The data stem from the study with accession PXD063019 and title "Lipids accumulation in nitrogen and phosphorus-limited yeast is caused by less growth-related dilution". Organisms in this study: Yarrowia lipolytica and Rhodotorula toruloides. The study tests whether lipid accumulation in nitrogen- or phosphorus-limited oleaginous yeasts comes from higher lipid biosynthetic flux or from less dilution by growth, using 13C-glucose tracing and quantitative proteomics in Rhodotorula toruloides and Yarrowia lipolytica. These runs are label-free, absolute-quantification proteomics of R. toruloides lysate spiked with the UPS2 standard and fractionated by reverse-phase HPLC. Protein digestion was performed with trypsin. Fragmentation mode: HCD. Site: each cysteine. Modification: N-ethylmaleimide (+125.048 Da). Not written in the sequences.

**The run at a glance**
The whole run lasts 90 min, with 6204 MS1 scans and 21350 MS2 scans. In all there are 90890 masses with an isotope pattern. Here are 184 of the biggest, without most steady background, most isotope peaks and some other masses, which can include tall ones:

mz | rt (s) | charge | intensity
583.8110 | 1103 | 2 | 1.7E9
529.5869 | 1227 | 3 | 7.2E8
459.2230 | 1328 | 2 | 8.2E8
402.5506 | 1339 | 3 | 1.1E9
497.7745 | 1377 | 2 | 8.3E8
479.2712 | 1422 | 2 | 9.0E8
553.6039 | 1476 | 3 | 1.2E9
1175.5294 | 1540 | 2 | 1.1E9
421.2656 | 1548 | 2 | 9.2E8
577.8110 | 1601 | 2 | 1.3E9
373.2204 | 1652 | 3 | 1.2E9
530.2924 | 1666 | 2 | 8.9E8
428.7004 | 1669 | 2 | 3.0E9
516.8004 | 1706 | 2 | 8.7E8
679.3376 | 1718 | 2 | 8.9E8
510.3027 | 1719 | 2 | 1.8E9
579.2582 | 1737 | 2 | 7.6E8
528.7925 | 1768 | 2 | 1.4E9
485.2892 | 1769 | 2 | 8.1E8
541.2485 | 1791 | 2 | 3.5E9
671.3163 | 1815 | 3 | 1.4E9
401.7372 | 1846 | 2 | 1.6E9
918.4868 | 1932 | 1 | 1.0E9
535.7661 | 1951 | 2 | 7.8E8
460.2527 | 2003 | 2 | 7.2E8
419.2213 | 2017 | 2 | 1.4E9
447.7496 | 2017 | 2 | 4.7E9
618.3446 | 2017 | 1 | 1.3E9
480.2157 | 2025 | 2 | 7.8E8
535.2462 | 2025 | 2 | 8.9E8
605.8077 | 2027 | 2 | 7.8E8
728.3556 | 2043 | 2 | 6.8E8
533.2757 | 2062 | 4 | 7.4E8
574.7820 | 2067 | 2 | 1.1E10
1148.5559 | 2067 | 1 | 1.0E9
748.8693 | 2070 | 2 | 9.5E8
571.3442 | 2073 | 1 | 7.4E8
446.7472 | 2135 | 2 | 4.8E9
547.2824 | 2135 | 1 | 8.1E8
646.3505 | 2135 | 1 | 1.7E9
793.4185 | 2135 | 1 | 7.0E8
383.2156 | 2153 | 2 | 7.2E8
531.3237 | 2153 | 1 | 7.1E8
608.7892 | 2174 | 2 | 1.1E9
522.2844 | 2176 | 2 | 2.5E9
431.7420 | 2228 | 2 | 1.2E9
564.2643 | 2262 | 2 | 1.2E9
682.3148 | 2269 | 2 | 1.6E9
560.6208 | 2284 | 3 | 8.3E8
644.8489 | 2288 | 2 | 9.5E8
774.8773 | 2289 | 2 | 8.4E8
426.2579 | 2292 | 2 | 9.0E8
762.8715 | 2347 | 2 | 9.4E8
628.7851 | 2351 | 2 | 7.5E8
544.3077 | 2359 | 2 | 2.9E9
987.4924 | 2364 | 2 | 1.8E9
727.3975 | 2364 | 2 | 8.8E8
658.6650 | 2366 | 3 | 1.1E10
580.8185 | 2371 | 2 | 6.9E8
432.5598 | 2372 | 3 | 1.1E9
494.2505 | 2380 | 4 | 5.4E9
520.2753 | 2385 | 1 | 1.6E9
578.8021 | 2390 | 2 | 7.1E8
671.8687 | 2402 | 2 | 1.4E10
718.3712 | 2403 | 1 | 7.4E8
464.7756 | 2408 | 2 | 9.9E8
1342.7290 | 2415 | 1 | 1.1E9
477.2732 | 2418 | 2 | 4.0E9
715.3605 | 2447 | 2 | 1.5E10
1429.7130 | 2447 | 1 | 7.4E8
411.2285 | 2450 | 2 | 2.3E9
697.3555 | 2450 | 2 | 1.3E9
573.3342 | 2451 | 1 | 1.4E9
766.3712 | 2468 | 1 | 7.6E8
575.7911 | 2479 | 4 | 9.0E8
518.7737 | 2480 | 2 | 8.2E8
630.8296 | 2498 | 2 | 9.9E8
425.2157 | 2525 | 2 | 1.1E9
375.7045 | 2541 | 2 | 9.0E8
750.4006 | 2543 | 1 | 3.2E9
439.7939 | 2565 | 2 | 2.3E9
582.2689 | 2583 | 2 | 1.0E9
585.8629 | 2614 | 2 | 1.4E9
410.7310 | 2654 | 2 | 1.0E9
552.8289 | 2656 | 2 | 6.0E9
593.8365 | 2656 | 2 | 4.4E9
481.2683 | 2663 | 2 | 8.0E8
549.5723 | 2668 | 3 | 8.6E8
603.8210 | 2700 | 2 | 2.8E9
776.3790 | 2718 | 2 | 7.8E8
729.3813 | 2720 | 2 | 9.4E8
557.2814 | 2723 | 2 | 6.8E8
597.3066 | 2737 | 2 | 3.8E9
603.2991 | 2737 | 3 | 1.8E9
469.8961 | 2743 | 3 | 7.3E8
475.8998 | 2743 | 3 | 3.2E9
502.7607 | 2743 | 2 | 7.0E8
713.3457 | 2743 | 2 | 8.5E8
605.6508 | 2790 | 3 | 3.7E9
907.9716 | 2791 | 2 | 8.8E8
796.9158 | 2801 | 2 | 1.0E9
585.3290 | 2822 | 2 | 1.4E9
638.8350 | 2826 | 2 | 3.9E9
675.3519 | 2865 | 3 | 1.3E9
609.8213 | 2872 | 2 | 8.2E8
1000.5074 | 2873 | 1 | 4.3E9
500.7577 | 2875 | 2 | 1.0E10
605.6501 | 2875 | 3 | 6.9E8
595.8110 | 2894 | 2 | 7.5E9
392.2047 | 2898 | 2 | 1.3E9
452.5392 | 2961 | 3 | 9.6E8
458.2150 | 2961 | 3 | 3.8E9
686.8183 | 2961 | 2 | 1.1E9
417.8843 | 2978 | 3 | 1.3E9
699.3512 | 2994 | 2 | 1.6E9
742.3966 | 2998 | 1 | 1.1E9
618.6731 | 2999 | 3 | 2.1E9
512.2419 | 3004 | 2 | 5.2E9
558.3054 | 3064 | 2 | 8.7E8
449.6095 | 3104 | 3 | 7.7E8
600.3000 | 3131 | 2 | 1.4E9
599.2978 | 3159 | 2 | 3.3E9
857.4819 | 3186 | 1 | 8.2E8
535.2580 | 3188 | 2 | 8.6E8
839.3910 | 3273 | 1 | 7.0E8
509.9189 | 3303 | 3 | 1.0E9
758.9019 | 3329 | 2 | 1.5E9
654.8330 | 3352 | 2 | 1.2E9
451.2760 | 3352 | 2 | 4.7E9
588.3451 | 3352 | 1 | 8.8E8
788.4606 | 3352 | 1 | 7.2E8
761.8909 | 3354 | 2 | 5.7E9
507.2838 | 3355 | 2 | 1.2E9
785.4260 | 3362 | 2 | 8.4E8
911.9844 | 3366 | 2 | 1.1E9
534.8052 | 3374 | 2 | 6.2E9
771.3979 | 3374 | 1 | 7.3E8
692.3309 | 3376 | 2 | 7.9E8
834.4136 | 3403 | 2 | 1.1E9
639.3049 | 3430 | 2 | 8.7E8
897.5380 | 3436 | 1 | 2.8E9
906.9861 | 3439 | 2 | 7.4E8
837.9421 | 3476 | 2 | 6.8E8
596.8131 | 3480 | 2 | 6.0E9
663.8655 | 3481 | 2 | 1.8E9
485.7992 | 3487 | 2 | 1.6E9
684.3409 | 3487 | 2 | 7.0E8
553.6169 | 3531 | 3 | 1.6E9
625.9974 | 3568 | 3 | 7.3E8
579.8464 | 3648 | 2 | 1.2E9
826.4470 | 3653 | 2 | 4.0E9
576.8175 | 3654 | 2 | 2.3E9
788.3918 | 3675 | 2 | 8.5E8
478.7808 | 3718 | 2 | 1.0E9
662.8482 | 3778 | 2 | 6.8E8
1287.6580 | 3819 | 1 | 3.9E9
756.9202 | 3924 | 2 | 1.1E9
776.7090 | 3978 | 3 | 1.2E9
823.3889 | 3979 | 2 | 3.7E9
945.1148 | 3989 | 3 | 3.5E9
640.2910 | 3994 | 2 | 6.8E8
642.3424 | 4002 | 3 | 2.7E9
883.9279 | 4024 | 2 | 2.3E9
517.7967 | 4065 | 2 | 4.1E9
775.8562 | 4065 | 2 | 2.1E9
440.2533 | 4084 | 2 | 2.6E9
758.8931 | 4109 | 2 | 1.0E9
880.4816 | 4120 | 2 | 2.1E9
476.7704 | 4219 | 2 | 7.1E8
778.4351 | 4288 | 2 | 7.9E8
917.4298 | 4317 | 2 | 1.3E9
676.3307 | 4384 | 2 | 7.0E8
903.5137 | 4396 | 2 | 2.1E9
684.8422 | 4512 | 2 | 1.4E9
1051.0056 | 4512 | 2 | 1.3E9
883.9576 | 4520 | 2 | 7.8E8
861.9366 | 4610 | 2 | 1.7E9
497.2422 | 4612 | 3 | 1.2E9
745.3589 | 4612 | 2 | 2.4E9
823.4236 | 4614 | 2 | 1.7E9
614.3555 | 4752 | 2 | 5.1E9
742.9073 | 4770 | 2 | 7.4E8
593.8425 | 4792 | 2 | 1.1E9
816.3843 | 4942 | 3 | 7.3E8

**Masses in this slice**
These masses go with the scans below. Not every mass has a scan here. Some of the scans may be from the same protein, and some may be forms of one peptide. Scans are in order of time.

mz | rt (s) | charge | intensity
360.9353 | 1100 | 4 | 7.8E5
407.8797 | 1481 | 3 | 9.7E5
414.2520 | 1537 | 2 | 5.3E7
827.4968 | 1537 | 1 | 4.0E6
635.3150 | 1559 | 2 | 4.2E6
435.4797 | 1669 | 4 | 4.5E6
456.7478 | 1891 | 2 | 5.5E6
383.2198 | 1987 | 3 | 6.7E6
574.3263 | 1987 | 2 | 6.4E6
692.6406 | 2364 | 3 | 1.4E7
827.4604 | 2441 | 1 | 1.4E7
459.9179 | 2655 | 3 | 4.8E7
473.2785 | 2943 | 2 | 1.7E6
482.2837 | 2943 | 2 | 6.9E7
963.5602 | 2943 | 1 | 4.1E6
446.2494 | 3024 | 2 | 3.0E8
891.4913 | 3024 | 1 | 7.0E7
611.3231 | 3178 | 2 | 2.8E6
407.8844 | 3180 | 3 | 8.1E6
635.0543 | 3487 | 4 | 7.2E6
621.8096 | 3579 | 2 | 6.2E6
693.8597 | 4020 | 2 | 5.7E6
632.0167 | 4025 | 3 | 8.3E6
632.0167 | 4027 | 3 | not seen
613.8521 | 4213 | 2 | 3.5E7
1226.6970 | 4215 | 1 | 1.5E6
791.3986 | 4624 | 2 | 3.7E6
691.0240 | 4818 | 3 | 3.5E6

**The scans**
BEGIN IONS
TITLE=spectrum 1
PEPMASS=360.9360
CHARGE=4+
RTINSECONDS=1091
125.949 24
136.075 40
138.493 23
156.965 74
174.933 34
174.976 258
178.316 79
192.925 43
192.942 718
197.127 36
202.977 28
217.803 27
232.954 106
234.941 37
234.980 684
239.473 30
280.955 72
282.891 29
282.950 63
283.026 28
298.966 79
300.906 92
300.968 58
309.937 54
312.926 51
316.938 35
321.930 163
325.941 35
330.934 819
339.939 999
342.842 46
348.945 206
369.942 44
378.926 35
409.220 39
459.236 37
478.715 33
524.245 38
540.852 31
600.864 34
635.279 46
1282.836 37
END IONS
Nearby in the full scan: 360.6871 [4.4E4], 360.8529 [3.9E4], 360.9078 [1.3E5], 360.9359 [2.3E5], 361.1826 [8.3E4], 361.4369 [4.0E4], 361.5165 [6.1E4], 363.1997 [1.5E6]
Annotation: none
Proposed sequence: no reliable match

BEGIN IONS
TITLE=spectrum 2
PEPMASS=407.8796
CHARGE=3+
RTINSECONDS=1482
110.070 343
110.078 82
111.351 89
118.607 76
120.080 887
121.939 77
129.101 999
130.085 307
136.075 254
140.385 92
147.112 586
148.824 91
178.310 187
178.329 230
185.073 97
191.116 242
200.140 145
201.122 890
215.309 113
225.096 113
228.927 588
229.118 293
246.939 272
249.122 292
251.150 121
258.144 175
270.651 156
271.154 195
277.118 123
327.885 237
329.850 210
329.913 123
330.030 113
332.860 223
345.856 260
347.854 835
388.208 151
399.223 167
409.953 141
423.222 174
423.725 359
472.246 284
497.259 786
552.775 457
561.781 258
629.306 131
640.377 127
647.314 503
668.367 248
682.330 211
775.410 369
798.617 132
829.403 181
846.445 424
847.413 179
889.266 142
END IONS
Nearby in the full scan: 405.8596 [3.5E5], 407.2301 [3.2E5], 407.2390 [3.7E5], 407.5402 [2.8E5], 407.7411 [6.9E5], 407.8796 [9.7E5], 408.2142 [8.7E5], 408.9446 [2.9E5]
Annotation: [(147.112, "y1 +K"), (423.222, "y3 +FE"), (647.314, "y5 +SH"), (775.410, "y6 +K"), (388.208, "y6^2+"), (846.445, "y7 +A"), (423.725, "y7^2+"), (497.259, "y8^2+ +F"), (561.781, "y9^2+ +E"), (229.118, "b2 +VE"), (129.101, "y1-18"), (130.085, "y1-17"), (258.144, "y2-18"), (629.306, "y5-18"), (552.775, "y9-18^2+"), (201.122, "a2"), (200.140, "internal AK"), (225.096, "internal SH"), (249.122, "internal EF-28"), (277.118, "internal EF"), (110.070, "imm(H)"), (120.080, "imm(F)")]
Proposed sequence: VEFAKSHFEK (confidence 99%)

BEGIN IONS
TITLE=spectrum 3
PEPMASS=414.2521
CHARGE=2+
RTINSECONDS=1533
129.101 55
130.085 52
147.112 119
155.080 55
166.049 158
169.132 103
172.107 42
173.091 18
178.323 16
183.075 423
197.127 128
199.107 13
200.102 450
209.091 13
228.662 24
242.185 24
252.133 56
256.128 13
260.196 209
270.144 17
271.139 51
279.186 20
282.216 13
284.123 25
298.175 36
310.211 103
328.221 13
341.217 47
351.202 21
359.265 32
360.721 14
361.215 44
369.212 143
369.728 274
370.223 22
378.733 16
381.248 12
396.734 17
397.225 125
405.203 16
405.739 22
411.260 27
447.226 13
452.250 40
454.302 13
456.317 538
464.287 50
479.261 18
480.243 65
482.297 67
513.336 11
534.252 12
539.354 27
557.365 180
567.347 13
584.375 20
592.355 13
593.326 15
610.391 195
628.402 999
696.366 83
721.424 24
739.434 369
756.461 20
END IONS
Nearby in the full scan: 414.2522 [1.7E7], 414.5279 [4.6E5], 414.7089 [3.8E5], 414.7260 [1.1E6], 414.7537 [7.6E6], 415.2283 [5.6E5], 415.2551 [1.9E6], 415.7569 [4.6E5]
Annotation: [(147.112, "y1 +K"), (260.196, "y2 +I"), (359.265, "y3 +V"), (456.317, "y4 +P"), (228.662, "y4^2+"), (557.365, "y5 +T"), (279.186, "y5^2+"), (628.402, "y6 +A"), (756.461, "y7 +Q"), (378.733, "y7^2+"), (200.102, "b2 +AQ"), (271.139, "b3 +A"), (129.101, "y1-18"), (130.085, "y1-17"), (242.185, "y2-18"), (539.354, "y5-18"), (610.391, "y6-18"), (739.434, "y7-17"), (369.728, "y7-18^2+"), (370.223, "y7-17^2+"), (183.075, "b2-17"), (172.107, "a2"), (405.739, "precursor-17^2+"), (155.080, "internal AT-18"), (169.132, "internal PV-28"), (173.091, "internal AT"), (197.127, "internal PV"), (199.107, "internal TP"), (252.133, "internal ATP-18"), (270.144, "internal ATP"), (298.175, "internal TPV"), (310.211, "internal PVI"), (369.212, "internal ATPV"), (411.260, "internal TPVI")]
Proposed sequence: AQATPVIK (confidence 99%)

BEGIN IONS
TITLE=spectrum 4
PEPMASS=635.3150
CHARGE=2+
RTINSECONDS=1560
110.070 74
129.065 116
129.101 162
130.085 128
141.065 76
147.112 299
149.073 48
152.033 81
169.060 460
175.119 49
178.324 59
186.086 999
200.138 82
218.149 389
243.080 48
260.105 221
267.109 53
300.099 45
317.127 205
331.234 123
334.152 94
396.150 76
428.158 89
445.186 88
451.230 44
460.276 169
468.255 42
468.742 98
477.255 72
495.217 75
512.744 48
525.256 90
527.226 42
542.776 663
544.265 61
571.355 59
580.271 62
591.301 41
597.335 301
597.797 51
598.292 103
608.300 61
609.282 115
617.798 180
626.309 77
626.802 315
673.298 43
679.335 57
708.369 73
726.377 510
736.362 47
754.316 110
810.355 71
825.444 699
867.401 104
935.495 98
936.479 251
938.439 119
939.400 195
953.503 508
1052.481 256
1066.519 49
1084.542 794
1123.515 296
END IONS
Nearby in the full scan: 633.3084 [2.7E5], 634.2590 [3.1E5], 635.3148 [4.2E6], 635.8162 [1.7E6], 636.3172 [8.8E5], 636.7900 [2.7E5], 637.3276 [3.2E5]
Annotation: [(147.112, "y1 +K"), (218.149, "y2 +A"), (331.234, "y3 +I"), (460.276, "y4 +E"), (597.335, "y5 +H"), (726.377, "y6 +E"), (825.444, "y7 +V"), (953.503, "y8 +Q"), (477.255, "y8^2+"), (1084.542, "y9 +M"), (542.776, "y9^2+"), (186.086, "b2 +GQ"), (317.127, "b3 +M"), (445.186, "b4 +Q"), (673.298, "b6 +VE"), (810.355, "b7 +H"), (939.400, "b8 +E"), (1052.481, "b9 +I"), (1123.515, "b10 +A"), (129.101, "y1-18"), (130.085, "y1-17"), (200.138, "y2-18"), (708.369, "y6-18"), (935.495, "y8-18"), (936.479, "y8-17"), (468.255, "y8-18^2+"), (468.742, "y8-17^2+"), (597.797, "y10-18^2+"), (598.292, "y10-17^2+"), (169.060, "b2-17"), (300.099, "b3-17"), (428.158, "b4-17"), (527.226, "b5-17"), (626.309, "precursor-18^2+"), (626.802, "precursor-17^2+"), (260.105, "internal QM"), (267.109, "internal EH"), (396.150, "internal EHE"), (451.230, "internal HEIA"), (495.217, "internal VEHE"), (110.070, "imm(H)")]
Proposed sequence: GQMQVEHEIAK (confidence 99%)

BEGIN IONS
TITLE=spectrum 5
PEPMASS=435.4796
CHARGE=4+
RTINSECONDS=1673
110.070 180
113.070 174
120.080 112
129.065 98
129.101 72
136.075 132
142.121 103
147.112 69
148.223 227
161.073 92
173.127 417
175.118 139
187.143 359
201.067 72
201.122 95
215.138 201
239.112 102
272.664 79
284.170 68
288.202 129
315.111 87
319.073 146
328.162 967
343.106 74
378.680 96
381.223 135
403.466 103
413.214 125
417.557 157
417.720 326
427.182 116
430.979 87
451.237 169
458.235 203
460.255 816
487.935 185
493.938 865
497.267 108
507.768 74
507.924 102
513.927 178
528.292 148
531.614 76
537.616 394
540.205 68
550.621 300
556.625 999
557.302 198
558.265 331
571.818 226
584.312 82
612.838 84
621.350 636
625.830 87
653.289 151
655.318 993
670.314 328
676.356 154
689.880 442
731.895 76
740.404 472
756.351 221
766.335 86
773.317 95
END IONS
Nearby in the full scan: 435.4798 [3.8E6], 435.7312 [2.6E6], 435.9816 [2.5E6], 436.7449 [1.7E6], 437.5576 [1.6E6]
Annotation: [(147.112, "y1 +K"), (272.664, "y5^2+"), (571.818, "y10^2+"), (621.350, "y11^2+ +V"), (689.880, "y12^2+ +H"), (460.255, "y12^3+"), (740.404, "y13^2+ +T"), (493.938, "y13^3+"), (537.616, "y14^3+ +M"), (403.466, "y14^4+"), (556.625, "y15^3+ +G"), (129.065, "b2 +AG"), (676.356, "b12^2+"), (451.237, "b12^3+"), (129.101, "y1-18"), (612.838, "y11-17^2+"), (731.895, "y13-17^2+"), (417.720, "b8-18^2+"), (430.979, "precursor-18^4+"), (239.112, "internal TH"), (110.070, "imm(H)")]
Proposed sequence: AGMTHVVRDLDRPGSK (confidence 99%)

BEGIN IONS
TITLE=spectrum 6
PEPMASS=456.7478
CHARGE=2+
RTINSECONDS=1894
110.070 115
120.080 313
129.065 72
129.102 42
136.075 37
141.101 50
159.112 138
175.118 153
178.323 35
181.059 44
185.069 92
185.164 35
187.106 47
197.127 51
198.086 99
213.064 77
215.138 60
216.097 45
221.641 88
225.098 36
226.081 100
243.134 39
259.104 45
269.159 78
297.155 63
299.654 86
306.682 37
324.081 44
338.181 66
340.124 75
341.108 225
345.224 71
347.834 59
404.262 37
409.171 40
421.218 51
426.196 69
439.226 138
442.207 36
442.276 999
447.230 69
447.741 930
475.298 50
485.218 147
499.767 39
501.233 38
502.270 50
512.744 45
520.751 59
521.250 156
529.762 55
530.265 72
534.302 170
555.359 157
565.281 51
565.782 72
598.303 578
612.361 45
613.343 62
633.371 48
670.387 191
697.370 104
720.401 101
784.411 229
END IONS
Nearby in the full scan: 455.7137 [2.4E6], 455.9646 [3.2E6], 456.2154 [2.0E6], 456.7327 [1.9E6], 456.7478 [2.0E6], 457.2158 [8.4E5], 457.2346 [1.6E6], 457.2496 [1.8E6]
Annotation: [(175.118, "y1 +R"), (345.224, "y3 +AV"), (442.276, "y4 +P"), (221.641, "y4^2+"), (555.359, "y5 +L"), (670.387, "y6 +D"), (225.098, "b2-18"), (226.081, "b2-17"), (340.124, "b3-18"), (341.108, "b3-17"), (447.741, "precursor-18^2+")]
Proposed sequence: QNDLPAVR (confidence 99%)

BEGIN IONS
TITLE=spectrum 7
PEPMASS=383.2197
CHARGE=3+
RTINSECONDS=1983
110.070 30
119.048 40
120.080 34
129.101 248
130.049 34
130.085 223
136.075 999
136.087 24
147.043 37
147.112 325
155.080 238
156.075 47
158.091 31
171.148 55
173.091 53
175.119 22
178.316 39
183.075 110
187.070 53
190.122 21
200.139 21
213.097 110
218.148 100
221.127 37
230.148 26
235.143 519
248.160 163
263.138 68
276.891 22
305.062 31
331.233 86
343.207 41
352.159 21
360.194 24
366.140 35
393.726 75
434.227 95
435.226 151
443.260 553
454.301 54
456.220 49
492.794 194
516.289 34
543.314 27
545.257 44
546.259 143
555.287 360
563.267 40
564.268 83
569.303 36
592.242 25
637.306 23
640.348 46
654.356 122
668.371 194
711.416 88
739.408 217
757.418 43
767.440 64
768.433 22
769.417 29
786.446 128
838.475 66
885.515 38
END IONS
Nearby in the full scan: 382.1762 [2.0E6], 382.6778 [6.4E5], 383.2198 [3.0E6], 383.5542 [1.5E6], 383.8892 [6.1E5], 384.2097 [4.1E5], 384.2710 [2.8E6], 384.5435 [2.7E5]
Annotation: [(147.112, "y1 +K"), (218.148, "y2 +A"), (331.233, "y3 +L"), (543.314, "y5 +PD"), (786.446, "y7 +SR"), (393.726, "y7^2+"), (885.515, "y8 +V"), (443.260, "y8^2+"), (492.794, "y9^2+ +V"), (263.138, "b2 +YV"), (129.101, "y1-18"), (130.085, "y1-17"), (200.139, "y2-18"), (768.433, "y7-18"), (769.417, "y7-17"), (235.143, "a2"), (343.207, "internal VSR"), (456.220, "internal SRPD"), (136.075, "imm(Y)")]
Proposed sequence: YVVSRPDLAK (confidence 99%)

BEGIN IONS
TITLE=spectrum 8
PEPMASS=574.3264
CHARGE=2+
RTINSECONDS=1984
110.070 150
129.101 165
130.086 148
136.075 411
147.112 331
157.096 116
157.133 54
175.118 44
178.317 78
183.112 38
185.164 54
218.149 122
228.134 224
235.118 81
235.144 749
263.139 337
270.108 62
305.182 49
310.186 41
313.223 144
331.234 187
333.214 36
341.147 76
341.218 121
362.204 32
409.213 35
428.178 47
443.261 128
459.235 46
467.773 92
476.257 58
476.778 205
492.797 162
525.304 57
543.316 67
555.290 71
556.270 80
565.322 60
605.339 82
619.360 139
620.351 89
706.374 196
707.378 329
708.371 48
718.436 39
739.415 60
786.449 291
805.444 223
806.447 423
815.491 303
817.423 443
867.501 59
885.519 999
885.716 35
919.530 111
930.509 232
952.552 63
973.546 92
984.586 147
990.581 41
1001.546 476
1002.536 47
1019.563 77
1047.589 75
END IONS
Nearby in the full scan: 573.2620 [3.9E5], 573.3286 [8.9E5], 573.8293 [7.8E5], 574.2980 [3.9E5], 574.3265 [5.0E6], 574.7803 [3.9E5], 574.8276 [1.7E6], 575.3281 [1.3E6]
Same neutral mass as scan 7, in a different charge state and at about the same time. Shared peaks include scan 7's y1, y2, y3, y5, y7, y8, y8^2+ and y9^2+.
Annotation: [(147.112, "y1 +K"), (218.149, "y2 +A"), (331.234, "y3 +L"), (543.316, "y5 +PD"), (786.449, "y7 +SR"), (885.519, "y8 +V"), (443.261, "y8^2+"), (984.586, "y9 +V"), (492.797, "y9^2+"), (263.139, "b2 +YV"), (362.204, "b3 +V"), (605.339, "b5 +SR"), (817.423, "b7 +PD"), (409.213, "b7^2+"), (930.509, "b8 +L"), (1001.546, "b9 +A"), (129.101, "y1-18"), (130.086, "y1-17"), (313.223, "y3-18"), (525.304, "y5-18"), (867.501, "y8-18"), (235.144, "a2"), (973.546, "a9"), (565.322, "precursor-18^2+"), (136.075, "imm(Y)")]
Proposed sequence: YVVSRPDLAK (confidence 99%)

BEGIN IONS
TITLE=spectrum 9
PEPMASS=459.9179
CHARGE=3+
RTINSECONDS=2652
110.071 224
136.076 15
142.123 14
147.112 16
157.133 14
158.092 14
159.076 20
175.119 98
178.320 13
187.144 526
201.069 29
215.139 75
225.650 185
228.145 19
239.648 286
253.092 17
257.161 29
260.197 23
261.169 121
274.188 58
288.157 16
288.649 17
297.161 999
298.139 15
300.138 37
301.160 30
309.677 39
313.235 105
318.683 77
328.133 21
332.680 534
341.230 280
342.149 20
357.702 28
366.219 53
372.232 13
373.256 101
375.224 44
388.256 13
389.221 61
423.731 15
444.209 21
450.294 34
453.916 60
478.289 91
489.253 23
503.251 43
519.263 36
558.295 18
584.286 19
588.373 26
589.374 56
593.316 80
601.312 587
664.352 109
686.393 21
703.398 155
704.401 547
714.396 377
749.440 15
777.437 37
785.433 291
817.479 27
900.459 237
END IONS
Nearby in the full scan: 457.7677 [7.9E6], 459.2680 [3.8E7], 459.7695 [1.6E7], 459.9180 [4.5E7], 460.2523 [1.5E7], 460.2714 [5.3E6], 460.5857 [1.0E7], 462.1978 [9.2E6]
Annotation: [(175.119, "y1 +R"), (274.188, "y2 +V"), (373.256, "y3 +V"), (601.312, "y4 +C"), (301.160, "y4^2+"), (714.396, "y5 +L"), (357.702, "y5^2+"), (785.433, "y6 +A"), (900.459, "y7 +D"), (519.263, "y8^2+ +H"), (228.145, "b2 +RA"), (341.230, "b3 +L"), (478.289, "b4 +H"), (239.648, "b4^2+"), (593.316, "b5 +D"), (297.161, "b5^2+"), (664.352, "b6 +A"), (332.680, "b6^2+"), (777.437, "b7 +L"), (389.221, "b7^2+"), (503.251, "b8^2+ +C"), (158.092, "y1-17"), (257.161, "y2-17"), (584.286, "y4-17"), (288.157, "b5-18^2+"), (288.649, "b5-17^2+"), (313.235, "a3"), (450.294, "a4"), (749.440, "a7"), (453.916, "precursor-18^3+"), (253.092, "internal HD"), (300.138, "internal CV-28"), (328.133, "internal CV"), (342.149, "internal LC"), (110.071, "imm(H)")]
Proposed sequence: RALHDALCVVR (confidence 60%); or RALHDAICVVR (confidence 35%)

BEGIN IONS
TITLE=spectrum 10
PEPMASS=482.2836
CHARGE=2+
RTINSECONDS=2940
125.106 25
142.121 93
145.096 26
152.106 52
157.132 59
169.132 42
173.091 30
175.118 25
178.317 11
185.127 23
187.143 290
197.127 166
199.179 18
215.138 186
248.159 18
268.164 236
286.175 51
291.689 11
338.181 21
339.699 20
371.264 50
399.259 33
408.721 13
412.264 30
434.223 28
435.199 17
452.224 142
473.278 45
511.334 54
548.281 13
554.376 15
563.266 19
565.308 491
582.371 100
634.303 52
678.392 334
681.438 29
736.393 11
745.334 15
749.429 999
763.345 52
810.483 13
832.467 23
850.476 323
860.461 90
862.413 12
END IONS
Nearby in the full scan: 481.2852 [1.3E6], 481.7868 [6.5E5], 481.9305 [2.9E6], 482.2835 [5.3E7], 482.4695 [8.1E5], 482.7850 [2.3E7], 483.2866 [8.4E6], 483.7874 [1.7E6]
Annotation: [(175.118, "y1 +R"), (338.181, "y2 +Y"), (452.224, "y3 +N"), (565.308, "y4 +I"), (678.392, "y5 +I"), (339.699, "y5^2+"), (749.429, "y6 +A"), (850.476, "y7 +T"), (215.138, "b2 +LT"), (286.175, "b3 +A"), (399.259, "b4 +I"), (435.199, "y3-17"), (548.281, "y4-17"), (832.467, "y7-18"), (197.127, "b2-18"), (268.164, "b3-18"), (187.143, "a2"), (371.264, "a4"), (473.278, "precursor-18^2+"), (145.096, "internal TA-28"), (157.132, "internal AI-28"), (173.091, "internal TA"), (185.127, "internal AI")]
Proposed sequence: LTAIINYR (confidence 99%)
Another precursor seems to contribute: RAAIVAVEAEGETK [z=3] - y2 248.159, b4 412.264, y4 434.223, b5 511.334, y5 563.266, b6 582.371, y6 634.303, b7 681.438, y7 763.345, b8 810.483, y8 862.413

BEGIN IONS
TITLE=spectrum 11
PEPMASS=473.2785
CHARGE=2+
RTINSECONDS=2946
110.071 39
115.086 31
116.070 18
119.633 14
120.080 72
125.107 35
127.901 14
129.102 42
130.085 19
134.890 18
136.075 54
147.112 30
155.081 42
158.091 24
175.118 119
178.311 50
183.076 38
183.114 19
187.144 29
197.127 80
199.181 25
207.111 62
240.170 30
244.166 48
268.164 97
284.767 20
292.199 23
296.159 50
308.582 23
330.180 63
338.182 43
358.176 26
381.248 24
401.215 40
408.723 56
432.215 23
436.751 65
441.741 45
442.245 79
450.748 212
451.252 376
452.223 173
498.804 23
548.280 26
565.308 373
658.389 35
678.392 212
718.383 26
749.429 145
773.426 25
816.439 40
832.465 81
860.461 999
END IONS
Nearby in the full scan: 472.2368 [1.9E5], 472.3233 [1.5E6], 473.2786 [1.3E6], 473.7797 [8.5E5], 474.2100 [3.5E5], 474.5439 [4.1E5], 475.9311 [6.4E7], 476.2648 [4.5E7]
Compared with scan 10, this peptide measures about 18.01 Da lighter. Recurring here: scan 10's y1, y2, y3, y4, y5 and y6. Shifted by that mass: scan 10's b2 to 197.127, b3 to 268.164, b4 to 381.248, y7 to 832.465.
Annotation: [(175.118, "y1 +R"), (338.182, "y2 +Y"), (452.223, "y3 +N"), (565.308, "y4 +I"), (678.392, "y5 +I"), (749.429, "y6 +A"), (832.465, "y7 +T[Dehydrated]"), (197.127, "b2 +LT[Dehydrated]"), (268.164, "b3 +A"), (381.248, "b4 +I"), (158.091, "y1-17"), (548.280, "y4-17"), (240.170, "a3"), (136.075, "imm(Y)")]
Proposed sequence: LT[Dehydrated]AIINYR (confidence 90%)

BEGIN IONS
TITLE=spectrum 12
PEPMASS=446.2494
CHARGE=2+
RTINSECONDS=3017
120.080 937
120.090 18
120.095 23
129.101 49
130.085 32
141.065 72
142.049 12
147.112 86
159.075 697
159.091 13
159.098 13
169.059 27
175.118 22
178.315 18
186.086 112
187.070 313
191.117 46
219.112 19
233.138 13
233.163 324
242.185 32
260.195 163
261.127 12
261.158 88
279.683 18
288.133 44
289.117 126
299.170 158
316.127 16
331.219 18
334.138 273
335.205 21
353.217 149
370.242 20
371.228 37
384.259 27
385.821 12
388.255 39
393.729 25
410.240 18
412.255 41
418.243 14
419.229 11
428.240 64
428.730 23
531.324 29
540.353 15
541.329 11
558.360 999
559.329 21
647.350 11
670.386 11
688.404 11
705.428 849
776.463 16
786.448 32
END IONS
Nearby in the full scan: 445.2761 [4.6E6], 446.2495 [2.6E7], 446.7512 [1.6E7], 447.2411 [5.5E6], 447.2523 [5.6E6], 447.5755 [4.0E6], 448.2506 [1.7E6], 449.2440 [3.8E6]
Annotation: [(147.112, "y1 +K"), (260.195, "y2 +L"), (388.255, "y3 +Q"), (558.360, "y5 +IG"), (279.683, "y5^2+"), (705.428, "y6 +F"), (353.217, "y6^2+"), (776.463, "y7 +A"), (187.070, "b2 +DA"), (334.138, "b3 +F"), (129.101, "y1-18"), (130.085, "y1-17"), (242.185, "y2-18"), (370.242, "y3-18"), (371.228, "y3-17"), (541.329, "y5-17"), (688.404, "y6-17"), (169.059, "b2-18"), (316.127, "b3-18"), (159.075, "a2"), (186.086, "internal GQ"), (191.117, "internal AF-28"), (219.112, "internal AF"), (233.163, "internal FI-28"), (261.158, "internal FI"), (299.170, "internal IGQ"), (412.255, "internal IGQL"), (120.080, "imm(F)")]
Proposed sequence: DAFIGQLK (confidence 99%)

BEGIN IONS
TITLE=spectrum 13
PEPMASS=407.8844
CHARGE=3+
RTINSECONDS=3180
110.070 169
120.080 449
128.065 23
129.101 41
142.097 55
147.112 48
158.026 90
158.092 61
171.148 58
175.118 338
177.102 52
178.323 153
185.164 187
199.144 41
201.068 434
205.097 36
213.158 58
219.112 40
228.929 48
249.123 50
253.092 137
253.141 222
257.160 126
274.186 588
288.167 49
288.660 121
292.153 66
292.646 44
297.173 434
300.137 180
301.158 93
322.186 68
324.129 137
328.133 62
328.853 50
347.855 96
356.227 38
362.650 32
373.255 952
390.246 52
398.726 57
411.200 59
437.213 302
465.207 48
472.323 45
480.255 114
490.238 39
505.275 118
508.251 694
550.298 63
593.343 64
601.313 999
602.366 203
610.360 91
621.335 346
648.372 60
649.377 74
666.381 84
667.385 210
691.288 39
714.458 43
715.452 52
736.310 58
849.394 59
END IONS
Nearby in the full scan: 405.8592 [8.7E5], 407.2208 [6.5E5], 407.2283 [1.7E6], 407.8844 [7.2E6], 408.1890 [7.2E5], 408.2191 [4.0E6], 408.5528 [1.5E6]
Annotation: [(175.118, "y1 +R"), (274.186, "y2 +V"), (373.255, "y3 +V"), (601.313, "y4 +C"), (301.158, "y4^2+"), (322.186, "b3 +ALH"), (437.213, "b4 +D"), (219.112, "b4^2+"), (508.251, "b5 +A"), (621.335, "b6 +L"), (849.394, "b7 +C"), (158.092, "y1-17"), (257.160, "y2-17"), (356.227, "y3-17"), (292.646, "y4-17^2+"), (490.238, "b5-18"), (480.255, "a5"), (593.343, "a6"), (171.148, "internal VV-28"), (199.144, "internal VV"), (253.092, "internal HD"), (300.137, "internal CV-28"), (324.129, "internal HDA"), (328.133, "internal CV"), (110.070, "imm(H)")]
Proposed sequence: ALHDALCVVR (confidence 60%); or ALHDAICVVR (confidence 35%)

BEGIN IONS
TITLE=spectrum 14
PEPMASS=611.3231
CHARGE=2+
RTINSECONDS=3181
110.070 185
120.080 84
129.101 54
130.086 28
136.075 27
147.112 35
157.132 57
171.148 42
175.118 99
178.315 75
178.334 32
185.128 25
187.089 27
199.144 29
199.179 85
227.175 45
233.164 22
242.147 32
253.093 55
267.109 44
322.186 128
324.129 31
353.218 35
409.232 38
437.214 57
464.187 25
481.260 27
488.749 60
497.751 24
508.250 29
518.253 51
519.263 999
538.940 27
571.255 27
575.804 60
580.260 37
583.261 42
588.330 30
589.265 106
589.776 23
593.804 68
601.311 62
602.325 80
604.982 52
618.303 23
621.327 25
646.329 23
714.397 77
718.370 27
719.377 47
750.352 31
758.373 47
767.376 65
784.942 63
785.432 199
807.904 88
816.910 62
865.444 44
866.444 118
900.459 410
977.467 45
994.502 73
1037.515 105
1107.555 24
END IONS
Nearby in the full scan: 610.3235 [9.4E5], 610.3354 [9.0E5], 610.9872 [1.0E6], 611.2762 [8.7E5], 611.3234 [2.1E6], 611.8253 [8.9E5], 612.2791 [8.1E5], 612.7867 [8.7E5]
Annotation: [(175.118, "y1 +R"), (601.311, "y4 +CVV"), (714.397, "y5 +L"), (785.432, "y6 +A"), (900.459, "y7 +D"), (1037.515, "y8 +H"), (519.263, "y8^2+"), (575.804, "y9^2+ +L"), (185.128, "b2 +AL"), (322.186, "b3 +H"), (437.214, "b4 +D"), (508.250, "b5 +A"), (157.132, "a2"), (171.148, "internal VV-28"), (199.144, "internal VV"), (253.093, "internal HD"), (324.129, "internal HDA"), (110.070, "imm(H)")]
Proposed sequence: ALHDALCVVR (confidence 60%); or ALHDAICVVR (confidence 35%)

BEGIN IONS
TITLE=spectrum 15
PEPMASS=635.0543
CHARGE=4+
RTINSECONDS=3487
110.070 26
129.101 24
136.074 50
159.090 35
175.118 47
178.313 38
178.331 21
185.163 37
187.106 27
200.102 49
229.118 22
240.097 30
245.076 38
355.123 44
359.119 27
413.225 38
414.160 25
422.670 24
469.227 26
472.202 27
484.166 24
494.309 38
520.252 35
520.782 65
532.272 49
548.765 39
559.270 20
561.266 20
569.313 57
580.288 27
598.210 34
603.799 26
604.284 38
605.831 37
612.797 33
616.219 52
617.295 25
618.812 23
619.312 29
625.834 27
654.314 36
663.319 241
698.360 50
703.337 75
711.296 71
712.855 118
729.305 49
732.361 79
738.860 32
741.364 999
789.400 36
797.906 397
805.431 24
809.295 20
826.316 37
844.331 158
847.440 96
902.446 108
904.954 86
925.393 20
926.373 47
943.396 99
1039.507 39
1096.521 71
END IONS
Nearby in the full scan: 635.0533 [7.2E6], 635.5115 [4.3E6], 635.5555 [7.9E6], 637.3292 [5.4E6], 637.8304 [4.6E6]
Annotation: [(175.118, "y1 +R"), (413.225, "y3 +TH"), (569.313, "y5 +GV"), (698.360, "y6 +E"), (902.446, "y8 +GF"), (1039.507, "y9 +H"), (520.252, "y9^2+"), (1096.521, "y10 +G"), (548.765, "y10^2+"), (612.797, "y11^2+ +Q"), (663.319, "y12^2+ +T"), (712.855, "y13^2+ +V"), (741.364, "y14^2+ +G"), (797.906, "y15^2+ +I"), (532.272, "y15^3+"), (847.440, "y16^2+ +V"), (904.954, "y17^2+ +D"), (616.219, "b5"), (729.305, "b6 +I"), (844.331, "b7 +D"), (943.396, "b8 +V"), (604.284, "y11-17^2+"), (654.314, "y12-18^2+"), (732.361, "y14-18^2+"), (789.400, "y15-17^2+"), (240.097, "b2-18"), (355.123, "b3-18"), (484.166, "b4-18"), (598.210, "b5-18"), (711.296, "b6-18"), (826.316, "b7-18"), (925.393, "b8-18"), (926.373, "b8-17"), (229.118, "internal ID"), (245.076, "internal DE"), (359.119, "internal DEN"), (472.202, "internal DENI"), (110.070, "imm(H)")]
Proposed sequence: EQDENIDVIGVTQGHGFEGVTHR (confidence 99%)

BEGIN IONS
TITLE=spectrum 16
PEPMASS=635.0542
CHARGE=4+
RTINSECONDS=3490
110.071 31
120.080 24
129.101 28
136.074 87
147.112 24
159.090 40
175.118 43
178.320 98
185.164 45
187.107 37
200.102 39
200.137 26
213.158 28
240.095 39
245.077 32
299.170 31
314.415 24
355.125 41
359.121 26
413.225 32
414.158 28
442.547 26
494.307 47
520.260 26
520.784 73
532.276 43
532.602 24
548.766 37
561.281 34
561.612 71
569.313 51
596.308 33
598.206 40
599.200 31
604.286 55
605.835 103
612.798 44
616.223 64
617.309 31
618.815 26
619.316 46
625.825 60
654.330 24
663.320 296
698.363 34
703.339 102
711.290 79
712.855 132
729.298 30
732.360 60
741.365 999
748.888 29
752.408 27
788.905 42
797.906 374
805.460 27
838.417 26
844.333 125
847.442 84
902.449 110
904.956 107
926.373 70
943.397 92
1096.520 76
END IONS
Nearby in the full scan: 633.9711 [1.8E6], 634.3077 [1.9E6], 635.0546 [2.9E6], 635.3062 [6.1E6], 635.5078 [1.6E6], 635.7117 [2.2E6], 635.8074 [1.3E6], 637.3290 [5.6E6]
The same precursor as scan 15 and at about the same time. The peaks in common include that scan's y11^2+, y12^2+, y13^2+, y14^2+, y15^2+, y15^3+, y16^2+ and y17^2+.
Annotation: [(175.118, "y1 +R"), (413.225, "y3 +TH"), (569.313, "y5 +GV"), (698.363, "y6 +E"), (902.449, "y8 +GF"), (520.260, "y9^2+ +H"), (1096.520, "y10 +G"), (548.766, "y10^2+"), (612.798, "y11^2+ +Q"), (663.320, "y12^2+ +T"), (442.547, "y12^3+"), (712.855, "y13^2+ +V"), (741.365, "y14^2+ +G"), (797.906, "y15^2+ +I"), (532.276, "y15^3+"), (847.442, "y16^2+ +V"), (904.956, "y17^2+ +D"), (616.223, "b5"), (729.298, "b6 +I"), (844.333, "b7 +D"), (943.397, "b8 +V"), (604.286, "y11-17^2+"), (732.360, "y14-18^2+"), (788.905, "y15-18^2+"), (240.095, "b2-18"), (355.125, "b3-18"), (598.206, "b5-18"), (599.200, "b5-17"), (711.290, "b6-18"), (926.373, "b8-17"), (185.164, "internal VI-28"), (213.158, "internal VI"), (245.077, "internal DE"), (359.121, "internal DEN"), (110.071, "imm(H)"), (120.080, "imm(F)")]
Proposed sequence: EQDENIDVIGVTQGHGFEGVTHR (confidence 99%)

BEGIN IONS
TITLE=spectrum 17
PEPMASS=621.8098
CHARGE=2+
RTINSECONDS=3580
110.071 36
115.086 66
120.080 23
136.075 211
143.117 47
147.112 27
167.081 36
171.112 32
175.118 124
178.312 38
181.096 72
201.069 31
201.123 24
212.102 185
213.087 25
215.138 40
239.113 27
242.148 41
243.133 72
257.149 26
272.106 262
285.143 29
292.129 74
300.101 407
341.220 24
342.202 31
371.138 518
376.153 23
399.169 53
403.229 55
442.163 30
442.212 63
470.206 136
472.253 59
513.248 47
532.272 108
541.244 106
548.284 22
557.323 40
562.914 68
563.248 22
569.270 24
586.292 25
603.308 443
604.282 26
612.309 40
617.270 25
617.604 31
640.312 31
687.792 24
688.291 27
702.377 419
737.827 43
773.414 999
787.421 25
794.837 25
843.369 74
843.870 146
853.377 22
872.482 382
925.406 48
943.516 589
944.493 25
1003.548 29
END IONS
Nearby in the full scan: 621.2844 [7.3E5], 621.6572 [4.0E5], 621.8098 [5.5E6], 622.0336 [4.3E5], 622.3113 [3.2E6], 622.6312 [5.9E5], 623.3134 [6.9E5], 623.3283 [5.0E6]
Annotation: [(175.118, "y1 +R"), (403.229, "y3 +LD"), (532.272, "y4 +E"), (603.308, "y5 +A"), (702.377, "y6 +V"), (773.414, "y7 +A"), (872.482, "y8 +V"), (943.516, "y9 +A"), (586.292, "y10^2+ +C"), (300.101, "b2 +AC"), (371.138, "b3 +A"), (470.206, "b4 +V"), (541.244, "b5 +A"), (640.312, "b6 +V"), (272.106, "a2"), (442.212, "a4"), (513.248, "a5"), (143.117, "internal AV-28"), (171.112, "internal AV"), (215.138, "internal EL-28"), (242.148, "internal AVA"), (243.133, "internal EL"), (341.220, "internal AVAV"), (399.169, "internal CAV")]
Proposed sequence: ACAVAVAELDR (confidence 99%)

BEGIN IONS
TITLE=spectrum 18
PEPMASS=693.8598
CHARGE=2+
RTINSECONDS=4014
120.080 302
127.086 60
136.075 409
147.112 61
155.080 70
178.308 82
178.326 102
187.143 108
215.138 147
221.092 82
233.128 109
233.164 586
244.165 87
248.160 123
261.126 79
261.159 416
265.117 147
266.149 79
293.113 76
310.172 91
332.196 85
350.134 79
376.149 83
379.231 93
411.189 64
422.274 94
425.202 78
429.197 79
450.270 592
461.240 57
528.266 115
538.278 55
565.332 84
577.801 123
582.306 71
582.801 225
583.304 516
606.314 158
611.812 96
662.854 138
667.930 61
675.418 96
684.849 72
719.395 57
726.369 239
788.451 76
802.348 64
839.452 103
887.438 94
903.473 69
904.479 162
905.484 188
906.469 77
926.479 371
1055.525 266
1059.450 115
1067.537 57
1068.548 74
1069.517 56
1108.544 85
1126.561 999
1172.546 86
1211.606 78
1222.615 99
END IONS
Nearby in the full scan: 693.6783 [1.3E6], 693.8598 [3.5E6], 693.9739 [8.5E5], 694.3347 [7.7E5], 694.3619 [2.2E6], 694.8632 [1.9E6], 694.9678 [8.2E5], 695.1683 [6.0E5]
Annotation: [(147.112, "y1 +K"), (310.172, "y2 +Y"), (425.202, "y3 +D"), (538.278, "y4 +L"), (726.369, "y6 +ST"), (839.452, "y7 +L"), (926.479, "y8 +S"), (1055.525, "y9 +E"), (528.266, "y9^2+"), (1126.561, "y10 +A"), (261.159, "b2 +FL"), (332.196, "b3 +A"), (461.240, "b4 +E"), (1108.544, "y10-18"), (611.812, "y11-17^2+"), (1222.615, "b11-18"), (233.164, "a2"), (684.849, "precursor-18^2+"), (187.143, "internal TL-28"), (215.138, "internal TL"), (120.080, "imm(F)"), (136.075, "imm(Y)")]
Proposed sequence: FLAESLSTLDYK (confidence 99%)

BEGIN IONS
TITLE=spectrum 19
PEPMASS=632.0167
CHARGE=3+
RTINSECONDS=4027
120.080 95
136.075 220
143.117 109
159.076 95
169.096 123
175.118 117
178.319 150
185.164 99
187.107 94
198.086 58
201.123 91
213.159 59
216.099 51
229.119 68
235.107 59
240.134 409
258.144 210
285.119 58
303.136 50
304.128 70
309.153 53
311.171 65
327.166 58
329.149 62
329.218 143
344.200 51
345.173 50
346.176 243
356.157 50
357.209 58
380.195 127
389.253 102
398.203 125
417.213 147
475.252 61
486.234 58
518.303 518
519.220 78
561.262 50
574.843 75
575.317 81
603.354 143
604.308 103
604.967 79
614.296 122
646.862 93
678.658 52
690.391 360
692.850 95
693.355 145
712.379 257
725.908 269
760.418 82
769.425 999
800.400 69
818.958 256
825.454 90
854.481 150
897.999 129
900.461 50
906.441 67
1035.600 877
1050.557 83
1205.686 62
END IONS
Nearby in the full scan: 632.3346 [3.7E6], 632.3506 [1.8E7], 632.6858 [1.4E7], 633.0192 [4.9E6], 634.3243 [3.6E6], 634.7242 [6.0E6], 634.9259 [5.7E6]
Annotation: [(175.118, "y1 +R"), (389.253, "y3 +TL"), (575.317, "y5 +AD"), (712.379, "y6 +H"), (825.454, "y7 +L"), (1035.600, "y9 +PL"), (518.303, "y9^2+"), (574.843, "y10^2+ +L"), (1205.686, "y11 +G"), (603.354, "y11^2+"), (646.862, "y12^2+ +S"), (690.391, "y13^2+ +S"), (725.908, "y14^2+ +A"), (769.425, "y15^2+ +S"), (818.958, "y16^2+ +V"), (854.481, "y17^2+ +A"), (897.999, "y18^2+ +S"), (187.107, "b2 +VS"), (258.144, "b3 +A"), (357.209, "b4 +V"), (760.418, "y15-18^2+"), (169.096, "b2-18"), (240.134, "b3-18"), (329.218, "a4"), (159.076, "internal SA")]
Proposed sequence: VSAVSASSGLPLLHADTLR (confidence 99%)

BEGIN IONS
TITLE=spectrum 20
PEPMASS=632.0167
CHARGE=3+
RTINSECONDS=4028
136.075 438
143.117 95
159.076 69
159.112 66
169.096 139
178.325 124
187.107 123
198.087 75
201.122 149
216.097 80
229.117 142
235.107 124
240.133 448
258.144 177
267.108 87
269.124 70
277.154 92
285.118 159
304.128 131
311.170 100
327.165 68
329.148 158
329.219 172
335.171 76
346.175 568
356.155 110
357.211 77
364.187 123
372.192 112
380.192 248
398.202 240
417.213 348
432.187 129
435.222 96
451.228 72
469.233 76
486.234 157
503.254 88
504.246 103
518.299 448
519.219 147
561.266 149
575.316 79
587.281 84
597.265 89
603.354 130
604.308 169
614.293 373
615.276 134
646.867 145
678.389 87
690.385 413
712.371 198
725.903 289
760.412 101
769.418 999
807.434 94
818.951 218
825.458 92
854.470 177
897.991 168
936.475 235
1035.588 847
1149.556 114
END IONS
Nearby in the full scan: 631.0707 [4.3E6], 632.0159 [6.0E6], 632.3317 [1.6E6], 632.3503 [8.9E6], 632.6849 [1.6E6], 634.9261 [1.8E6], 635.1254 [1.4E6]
The same precursor as scan 19 and at about the same time. The peaks in common include scan 19's y11^2+, y12^2+, y13^2+, y14^2+, y15^2+, y16^2+, y17^2+ and y18^2+.
Annotation: [(575.316, "y5"), (712.371, "y6 +H"), (825.458, "y7 +L"), (1035.588, "y9 +PL"), (518.299, "y9^2+"), (603.354, "y11^2+ +GL"), (646.867, "y12^2+ +S"), (690.385, "y13^2+ +S"), (725.903, "y14^2+ +A"), (769.418, "y15^2+ +S"), (818.951, "y16^2+ +V"), (854.470, "y17^2+ +A"), (897.991, "y18^2+ +S"), (187.107, "b2 +VS"), (258.144, "b3 +A"), (357.211, "b4 +V"), (760.412, "y15-18^2+"), (169.096, "b2-18"), (240.133, "b3-18"), (159.112, "a2"), (329.219, "a4"), (159.076, "internal SA")]
Proposed sequence: VSAVSASSGLPLLHADTLR (confidence 99%)

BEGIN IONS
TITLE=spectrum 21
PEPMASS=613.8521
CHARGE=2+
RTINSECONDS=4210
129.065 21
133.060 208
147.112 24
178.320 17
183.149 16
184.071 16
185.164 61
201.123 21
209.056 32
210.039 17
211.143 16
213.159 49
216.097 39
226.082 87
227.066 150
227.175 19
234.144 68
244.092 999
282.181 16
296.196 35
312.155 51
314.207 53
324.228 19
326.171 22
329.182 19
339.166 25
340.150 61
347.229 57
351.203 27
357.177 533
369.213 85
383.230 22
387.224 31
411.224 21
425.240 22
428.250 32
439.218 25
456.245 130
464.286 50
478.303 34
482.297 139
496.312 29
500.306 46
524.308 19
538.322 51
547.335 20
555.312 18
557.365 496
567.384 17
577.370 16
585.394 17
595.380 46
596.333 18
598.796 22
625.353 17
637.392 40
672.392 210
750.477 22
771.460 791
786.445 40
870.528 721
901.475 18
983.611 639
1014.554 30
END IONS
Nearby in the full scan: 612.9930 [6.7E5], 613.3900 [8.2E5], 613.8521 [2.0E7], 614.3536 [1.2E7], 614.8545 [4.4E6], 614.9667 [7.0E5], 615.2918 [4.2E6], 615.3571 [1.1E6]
Annotation: [(147.112, "y1 +K"), (234.144, "y2 +S"), (347.229, "y3 +L"), (557.365, "y5 +PL"), (672.392, "y6 +D"), (771.460, "y7 +V"), (870.528, "y8 +V"), (983.611, "y9 +L"), (244.092, "b2 +DQ"), (357.177, "b3 +L"), (456.245, "b4 +V"), (555.312, "b5 +V"), (547.335, "y10-18^2+"), (226.082, "b2-18"), (227.066, "b2-17"), (339.166, "b3-18"), (340.150, "b3-17"), (439.218, "b4-17"), (216.097, "a2"), (329.182, "a3"), (428.250, "a4"), (183.149, "internal PL-28"), (185.164, "internal LV-28"), (201.123, "internal LS"), (211.143, "internal PL"), (213.159, "internal LV"), (227.175, "internal LL"), (296.196, "internal LLS-18"), (312.155, "internal VDP"), (314.207, "internal LLS"), (324.228, "internal PLL"), (326.171, "internal DPL"), (411.224, "internal VVDP"), (425.240, "internal VDPL")]
Proposed sequence: DQLVVDPLLSK (confidence 99%)

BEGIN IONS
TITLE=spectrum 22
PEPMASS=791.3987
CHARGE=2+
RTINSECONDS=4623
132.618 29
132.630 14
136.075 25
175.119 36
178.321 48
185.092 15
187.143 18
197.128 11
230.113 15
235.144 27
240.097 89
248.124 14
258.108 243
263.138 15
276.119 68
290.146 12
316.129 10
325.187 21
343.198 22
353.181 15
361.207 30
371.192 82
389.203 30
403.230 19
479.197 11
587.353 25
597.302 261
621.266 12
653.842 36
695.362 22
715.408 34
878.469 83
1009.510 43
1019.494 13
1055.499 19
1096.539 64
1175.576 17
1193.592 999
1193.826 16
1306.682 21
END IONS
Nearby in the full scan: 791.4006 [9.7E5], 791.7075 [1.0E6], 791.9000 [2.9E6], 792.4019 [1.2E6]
Annotation: [(175.119, "y1 +R"), (290.146, "y2 +D"), (403.230, "y3 +L"), (587.353, "y5 +AL"), (715.408, "y6 +Q"), (878.469, "y7 +Y"), (1009.510, "y8 +M"), (1096.539, "y9 +S"), (1193.592, "y10 +P"), (597.302, "y10^2+"), (1306.682, "y11 +L"), (653.842, "y11^2+"), (276.119, "b3 +SST"), (389.203, "b4 +L"), (1175.576, "y10-18"), (695.362, "y12-18^2+"), (258.108, "b3-18"), (371.192, "b4-18"), (248.124, "a3"), (361.207, "a4"), (185.092, "internal PS"), (316.129, "internal PSM"), (479.197, "internal PSMY"), (136.075, "imm(Y)")]
Proposed sequence: SSTLPSMYQALLDR (confidence 99%)

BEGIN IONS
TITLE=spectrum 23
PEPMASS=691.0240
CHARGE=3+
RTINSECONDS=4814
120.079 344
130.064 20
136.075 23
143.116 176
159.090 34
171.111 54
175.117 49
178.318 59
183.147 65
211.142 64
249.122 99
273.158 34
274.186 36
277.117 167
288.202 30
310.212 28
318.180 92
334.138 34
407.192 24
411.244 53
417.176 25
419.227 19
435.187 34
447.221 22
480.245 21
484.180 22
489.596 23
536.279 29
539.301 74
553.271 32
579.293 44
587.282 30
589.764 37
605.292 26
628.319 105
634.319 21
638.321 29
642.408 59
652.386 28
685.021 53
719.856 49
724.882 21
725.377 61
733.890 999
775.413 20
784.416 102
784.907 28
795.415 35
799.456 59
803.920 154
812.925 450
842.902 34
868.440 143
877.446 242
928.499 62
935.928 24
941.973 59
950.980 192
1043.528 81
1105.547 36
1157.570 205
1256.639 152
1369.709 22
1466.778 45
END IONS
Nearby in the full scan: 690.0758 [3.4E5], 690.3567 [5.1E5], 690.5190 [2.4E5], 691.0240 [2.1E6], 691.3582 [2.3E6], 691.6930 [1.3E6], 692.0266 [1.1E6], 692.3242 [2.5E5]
Annotation: [(175.117, "y1 +R"), (274.186, "y2 +V"), (411.244, "y3 +H"), (539.301, "y4 +Q"), (652.386, "y5 +L"), (799.456, "y6 +F"), (928.499, "y7 +E"), (1043.528, "y8 +D"), (1157.570, "y9 +N"), (579.293, "y9^2+"), (1256.639, "y10 +V"), (1369.709, "y11 +I"), (1466.778, "y12 +P"), (733.890, "y12^2+"), (784.416, "y13^2+ +T"), (812.925, "y14^2+ +G"), (877.446, "y15^2+ +E"), (950.980, "y16^2+ +F"), (634.319, "y16^3+"), (171.111, "b2 +GL"), (318.180, "b3 +F"), (447.221, "b4 +E"), (605.292, "b6 +GT"), (724.882, "y12-18^2+"), (725.377, "y12-17^2+"), (775.413, "y13-18^2+"), (803.920, "y14-18^2+"), (868.440, "y15-18^2+"), (941.973, "y16-18^2+"), (587.282, "b6-18"), (143.116, "a2"), (419.227, "a4"), (685.021, "precursor-18^3+"), (183.147, "internal PI-28"), (211.142, "internal PI"), (249.122, "internal FE-28"), (277.117, "internal FE"), (310.212, "internal PIV"), (334.138, "internal FEG"), (435.187, "internal FEGT"), (120.079, "imm(F)")]
Proposed sequence: GLFEGTPIVNDEFLQHVR (confidence 99%)

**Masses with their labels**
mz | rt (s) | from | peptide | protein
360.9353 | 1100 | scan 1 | unknown | -
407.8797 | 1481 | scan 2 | VEFAKSHFEK | BY PROTMAP: gi|342319576|gb|EGU11523.1| 60S ribosomal protein L3 [Rhodotorula glutinis ATCC 204091] (A0A0K3CE84)
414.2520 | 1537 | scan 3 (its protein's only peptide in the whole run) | AQATPVIK | a variant or close relative of Tryptophan--tRNA ligase, cytoplasmic (A0A061BDP6) (rests on one peptide)
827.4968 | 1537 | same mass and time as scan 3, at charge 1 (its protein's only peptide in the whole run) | AQATPVIK | a variant or close relative of Tryptophan--tRNA ligase, cytoplasmic (A0A061BDP6) (rests on one peptide)
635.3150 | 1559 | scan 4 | GQMQVEHEIAK | T-complex protein 1 subunit epsilon (A0A0K3CS15)
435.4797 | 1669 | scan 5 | AGMTHVVRDLDRPGSK | BY PROTMAP: gi|342319576|gb|EGU11523.1| 60S ribosomal protein L3 [Rhodotorula glutinis ATCC 204091] (A0A0K3CE84)
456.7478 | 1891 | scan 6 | QNDLPAVR | T-complex protein 1 subunit epsilon (A0A0K3CS15)
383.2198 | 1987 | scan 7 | YVVSRPDLAK | Sister chromatid cohesion protein (A0A0K3CQW4)
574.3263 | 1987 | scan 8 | YVVSRPDLAK | Sister chromatid cohesion protein (A0A0K3CQW4)
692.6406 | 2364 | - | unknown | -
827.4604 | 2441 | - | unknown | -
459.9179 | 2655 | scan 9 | RALHDALCVVR (I or L uncertain) | T-complex protein 1 subunit epsilon (A0A0K3CS15)
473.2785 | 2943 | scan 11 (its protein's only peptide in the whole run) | LT[Dehydrated]AIINYR | Sm protein B (A0A2T0A2P0) (rests on one peptide)
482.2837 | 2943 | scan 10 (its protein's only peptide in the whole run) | LTAIINYR | Sm protein B (A0A2T0A2P0) (rests on one peptide)
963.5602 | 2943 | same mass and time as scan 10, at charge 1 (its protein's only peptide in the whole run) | LTAIINYR | Sm protein B (A0A2T0A2P0) (rests on one peptide)
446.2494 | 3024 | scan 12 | DAFIGQLK | BY PROTMAP: gi|342319576|gb|EGU11523.1| 60S ribosomal protein L3 [Rhodotorula glutinis ATCC 204091] (A0A0K3CE84)
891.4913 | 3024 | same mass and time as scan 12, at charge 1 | DAFIGQLK | BY PROTMAP: gi|342319576|gb|EGU11523.1| 60S ribosomal protein L3 [Rhodotorula glutinis ATCC 204091] (A0A0K3CE84)
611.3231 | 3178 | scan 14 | ALHDALCVVR (I or L uncertain) | T-complex protein 1 subunit epsilon (A0A0K3CS15)
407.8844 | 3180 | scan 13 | ALHDALCVVR (I or L uncertain) | T-complex protein 1 subunit epsilon (A0A0K3CS15)
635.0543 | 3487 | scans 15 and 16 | EQDENIDVIGVTQGHGFEGVTHR | BY PROTMAP: gi|342319576|gb|EGU11523.1| 60S ribosomal protein L3 [Rhodotorula glutinis ATCC 204091] (A0A0K3CE84)
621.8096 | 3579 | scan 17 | ACAVAVAELDR | T-complex protein 1 subunit epsilon (A0A0K3CS15)
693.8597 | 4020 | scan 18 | FLAESLSTLDYK | Sister chromatid cohesion protein (A0A0K3CQW4)
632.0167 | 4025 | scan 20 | VSAVSASSGLPLLHADTLR | Sister chromatid cohesion protein (A0A0K3CQW4)
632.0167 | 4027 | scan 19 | VSAVSASSGLPLLHADTLR | Sister chromatid cohesion protein (A0A0K3CQW4)
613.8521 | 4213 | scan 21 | DQLVVDPLLSK | T-complex protein 1 subunit epsilon (A0A0K3CS15)
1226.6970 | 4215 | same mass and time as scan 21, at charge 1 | DQLVVDPLLSK | T-complex protein 1 subunit epsilon (A0A0K3CS15)
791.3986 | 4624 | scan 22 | SSTLPSMYQALLDR | Sister chromatid cohesion protein (A0A0K3CQW4)
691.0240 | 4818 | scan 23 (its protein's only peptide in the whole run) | GLFEGTPIVNDEFLQHVR | Dimethylaniline monooxygenase (A0A511KFX2) (rests on one peptide)

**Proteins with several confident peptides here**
- Scans 2, 5, 12, 15 and 16: 4 peptides of BY PROTMAP: gi|342319576|gb|EGU11523.1| 60S ribosomal protein L3 [Rhodotorula glutinis ATCC 204091] (FGENESH: predicted gene_6.36, A0A0K3CE84). These scans cover residues 100-115, 243-252, 261-283 and 428-435 of its 439 residues.
- Scans 4, 6, 9, 13, 14, 17 and 21: 6 peptides of T-complex protein 1 subunit epsilon (FGENESH: predicted gene_17.4, A0A0K3CS15). These scans cover residues 82-92, 143-153, 319-326, 403-413 and 509-519 of its 548 residues.
- Scans 7, 8, 18, 19, 20 and 22: 4 peptides of Sister chromatid cohesion protein (FGENESH: predicted gene_14.261, A0A0K3CQW4). These scans cover residues 479-497, 1176-1189, 1251-1260 and 1858-1869 of its 2042 residues.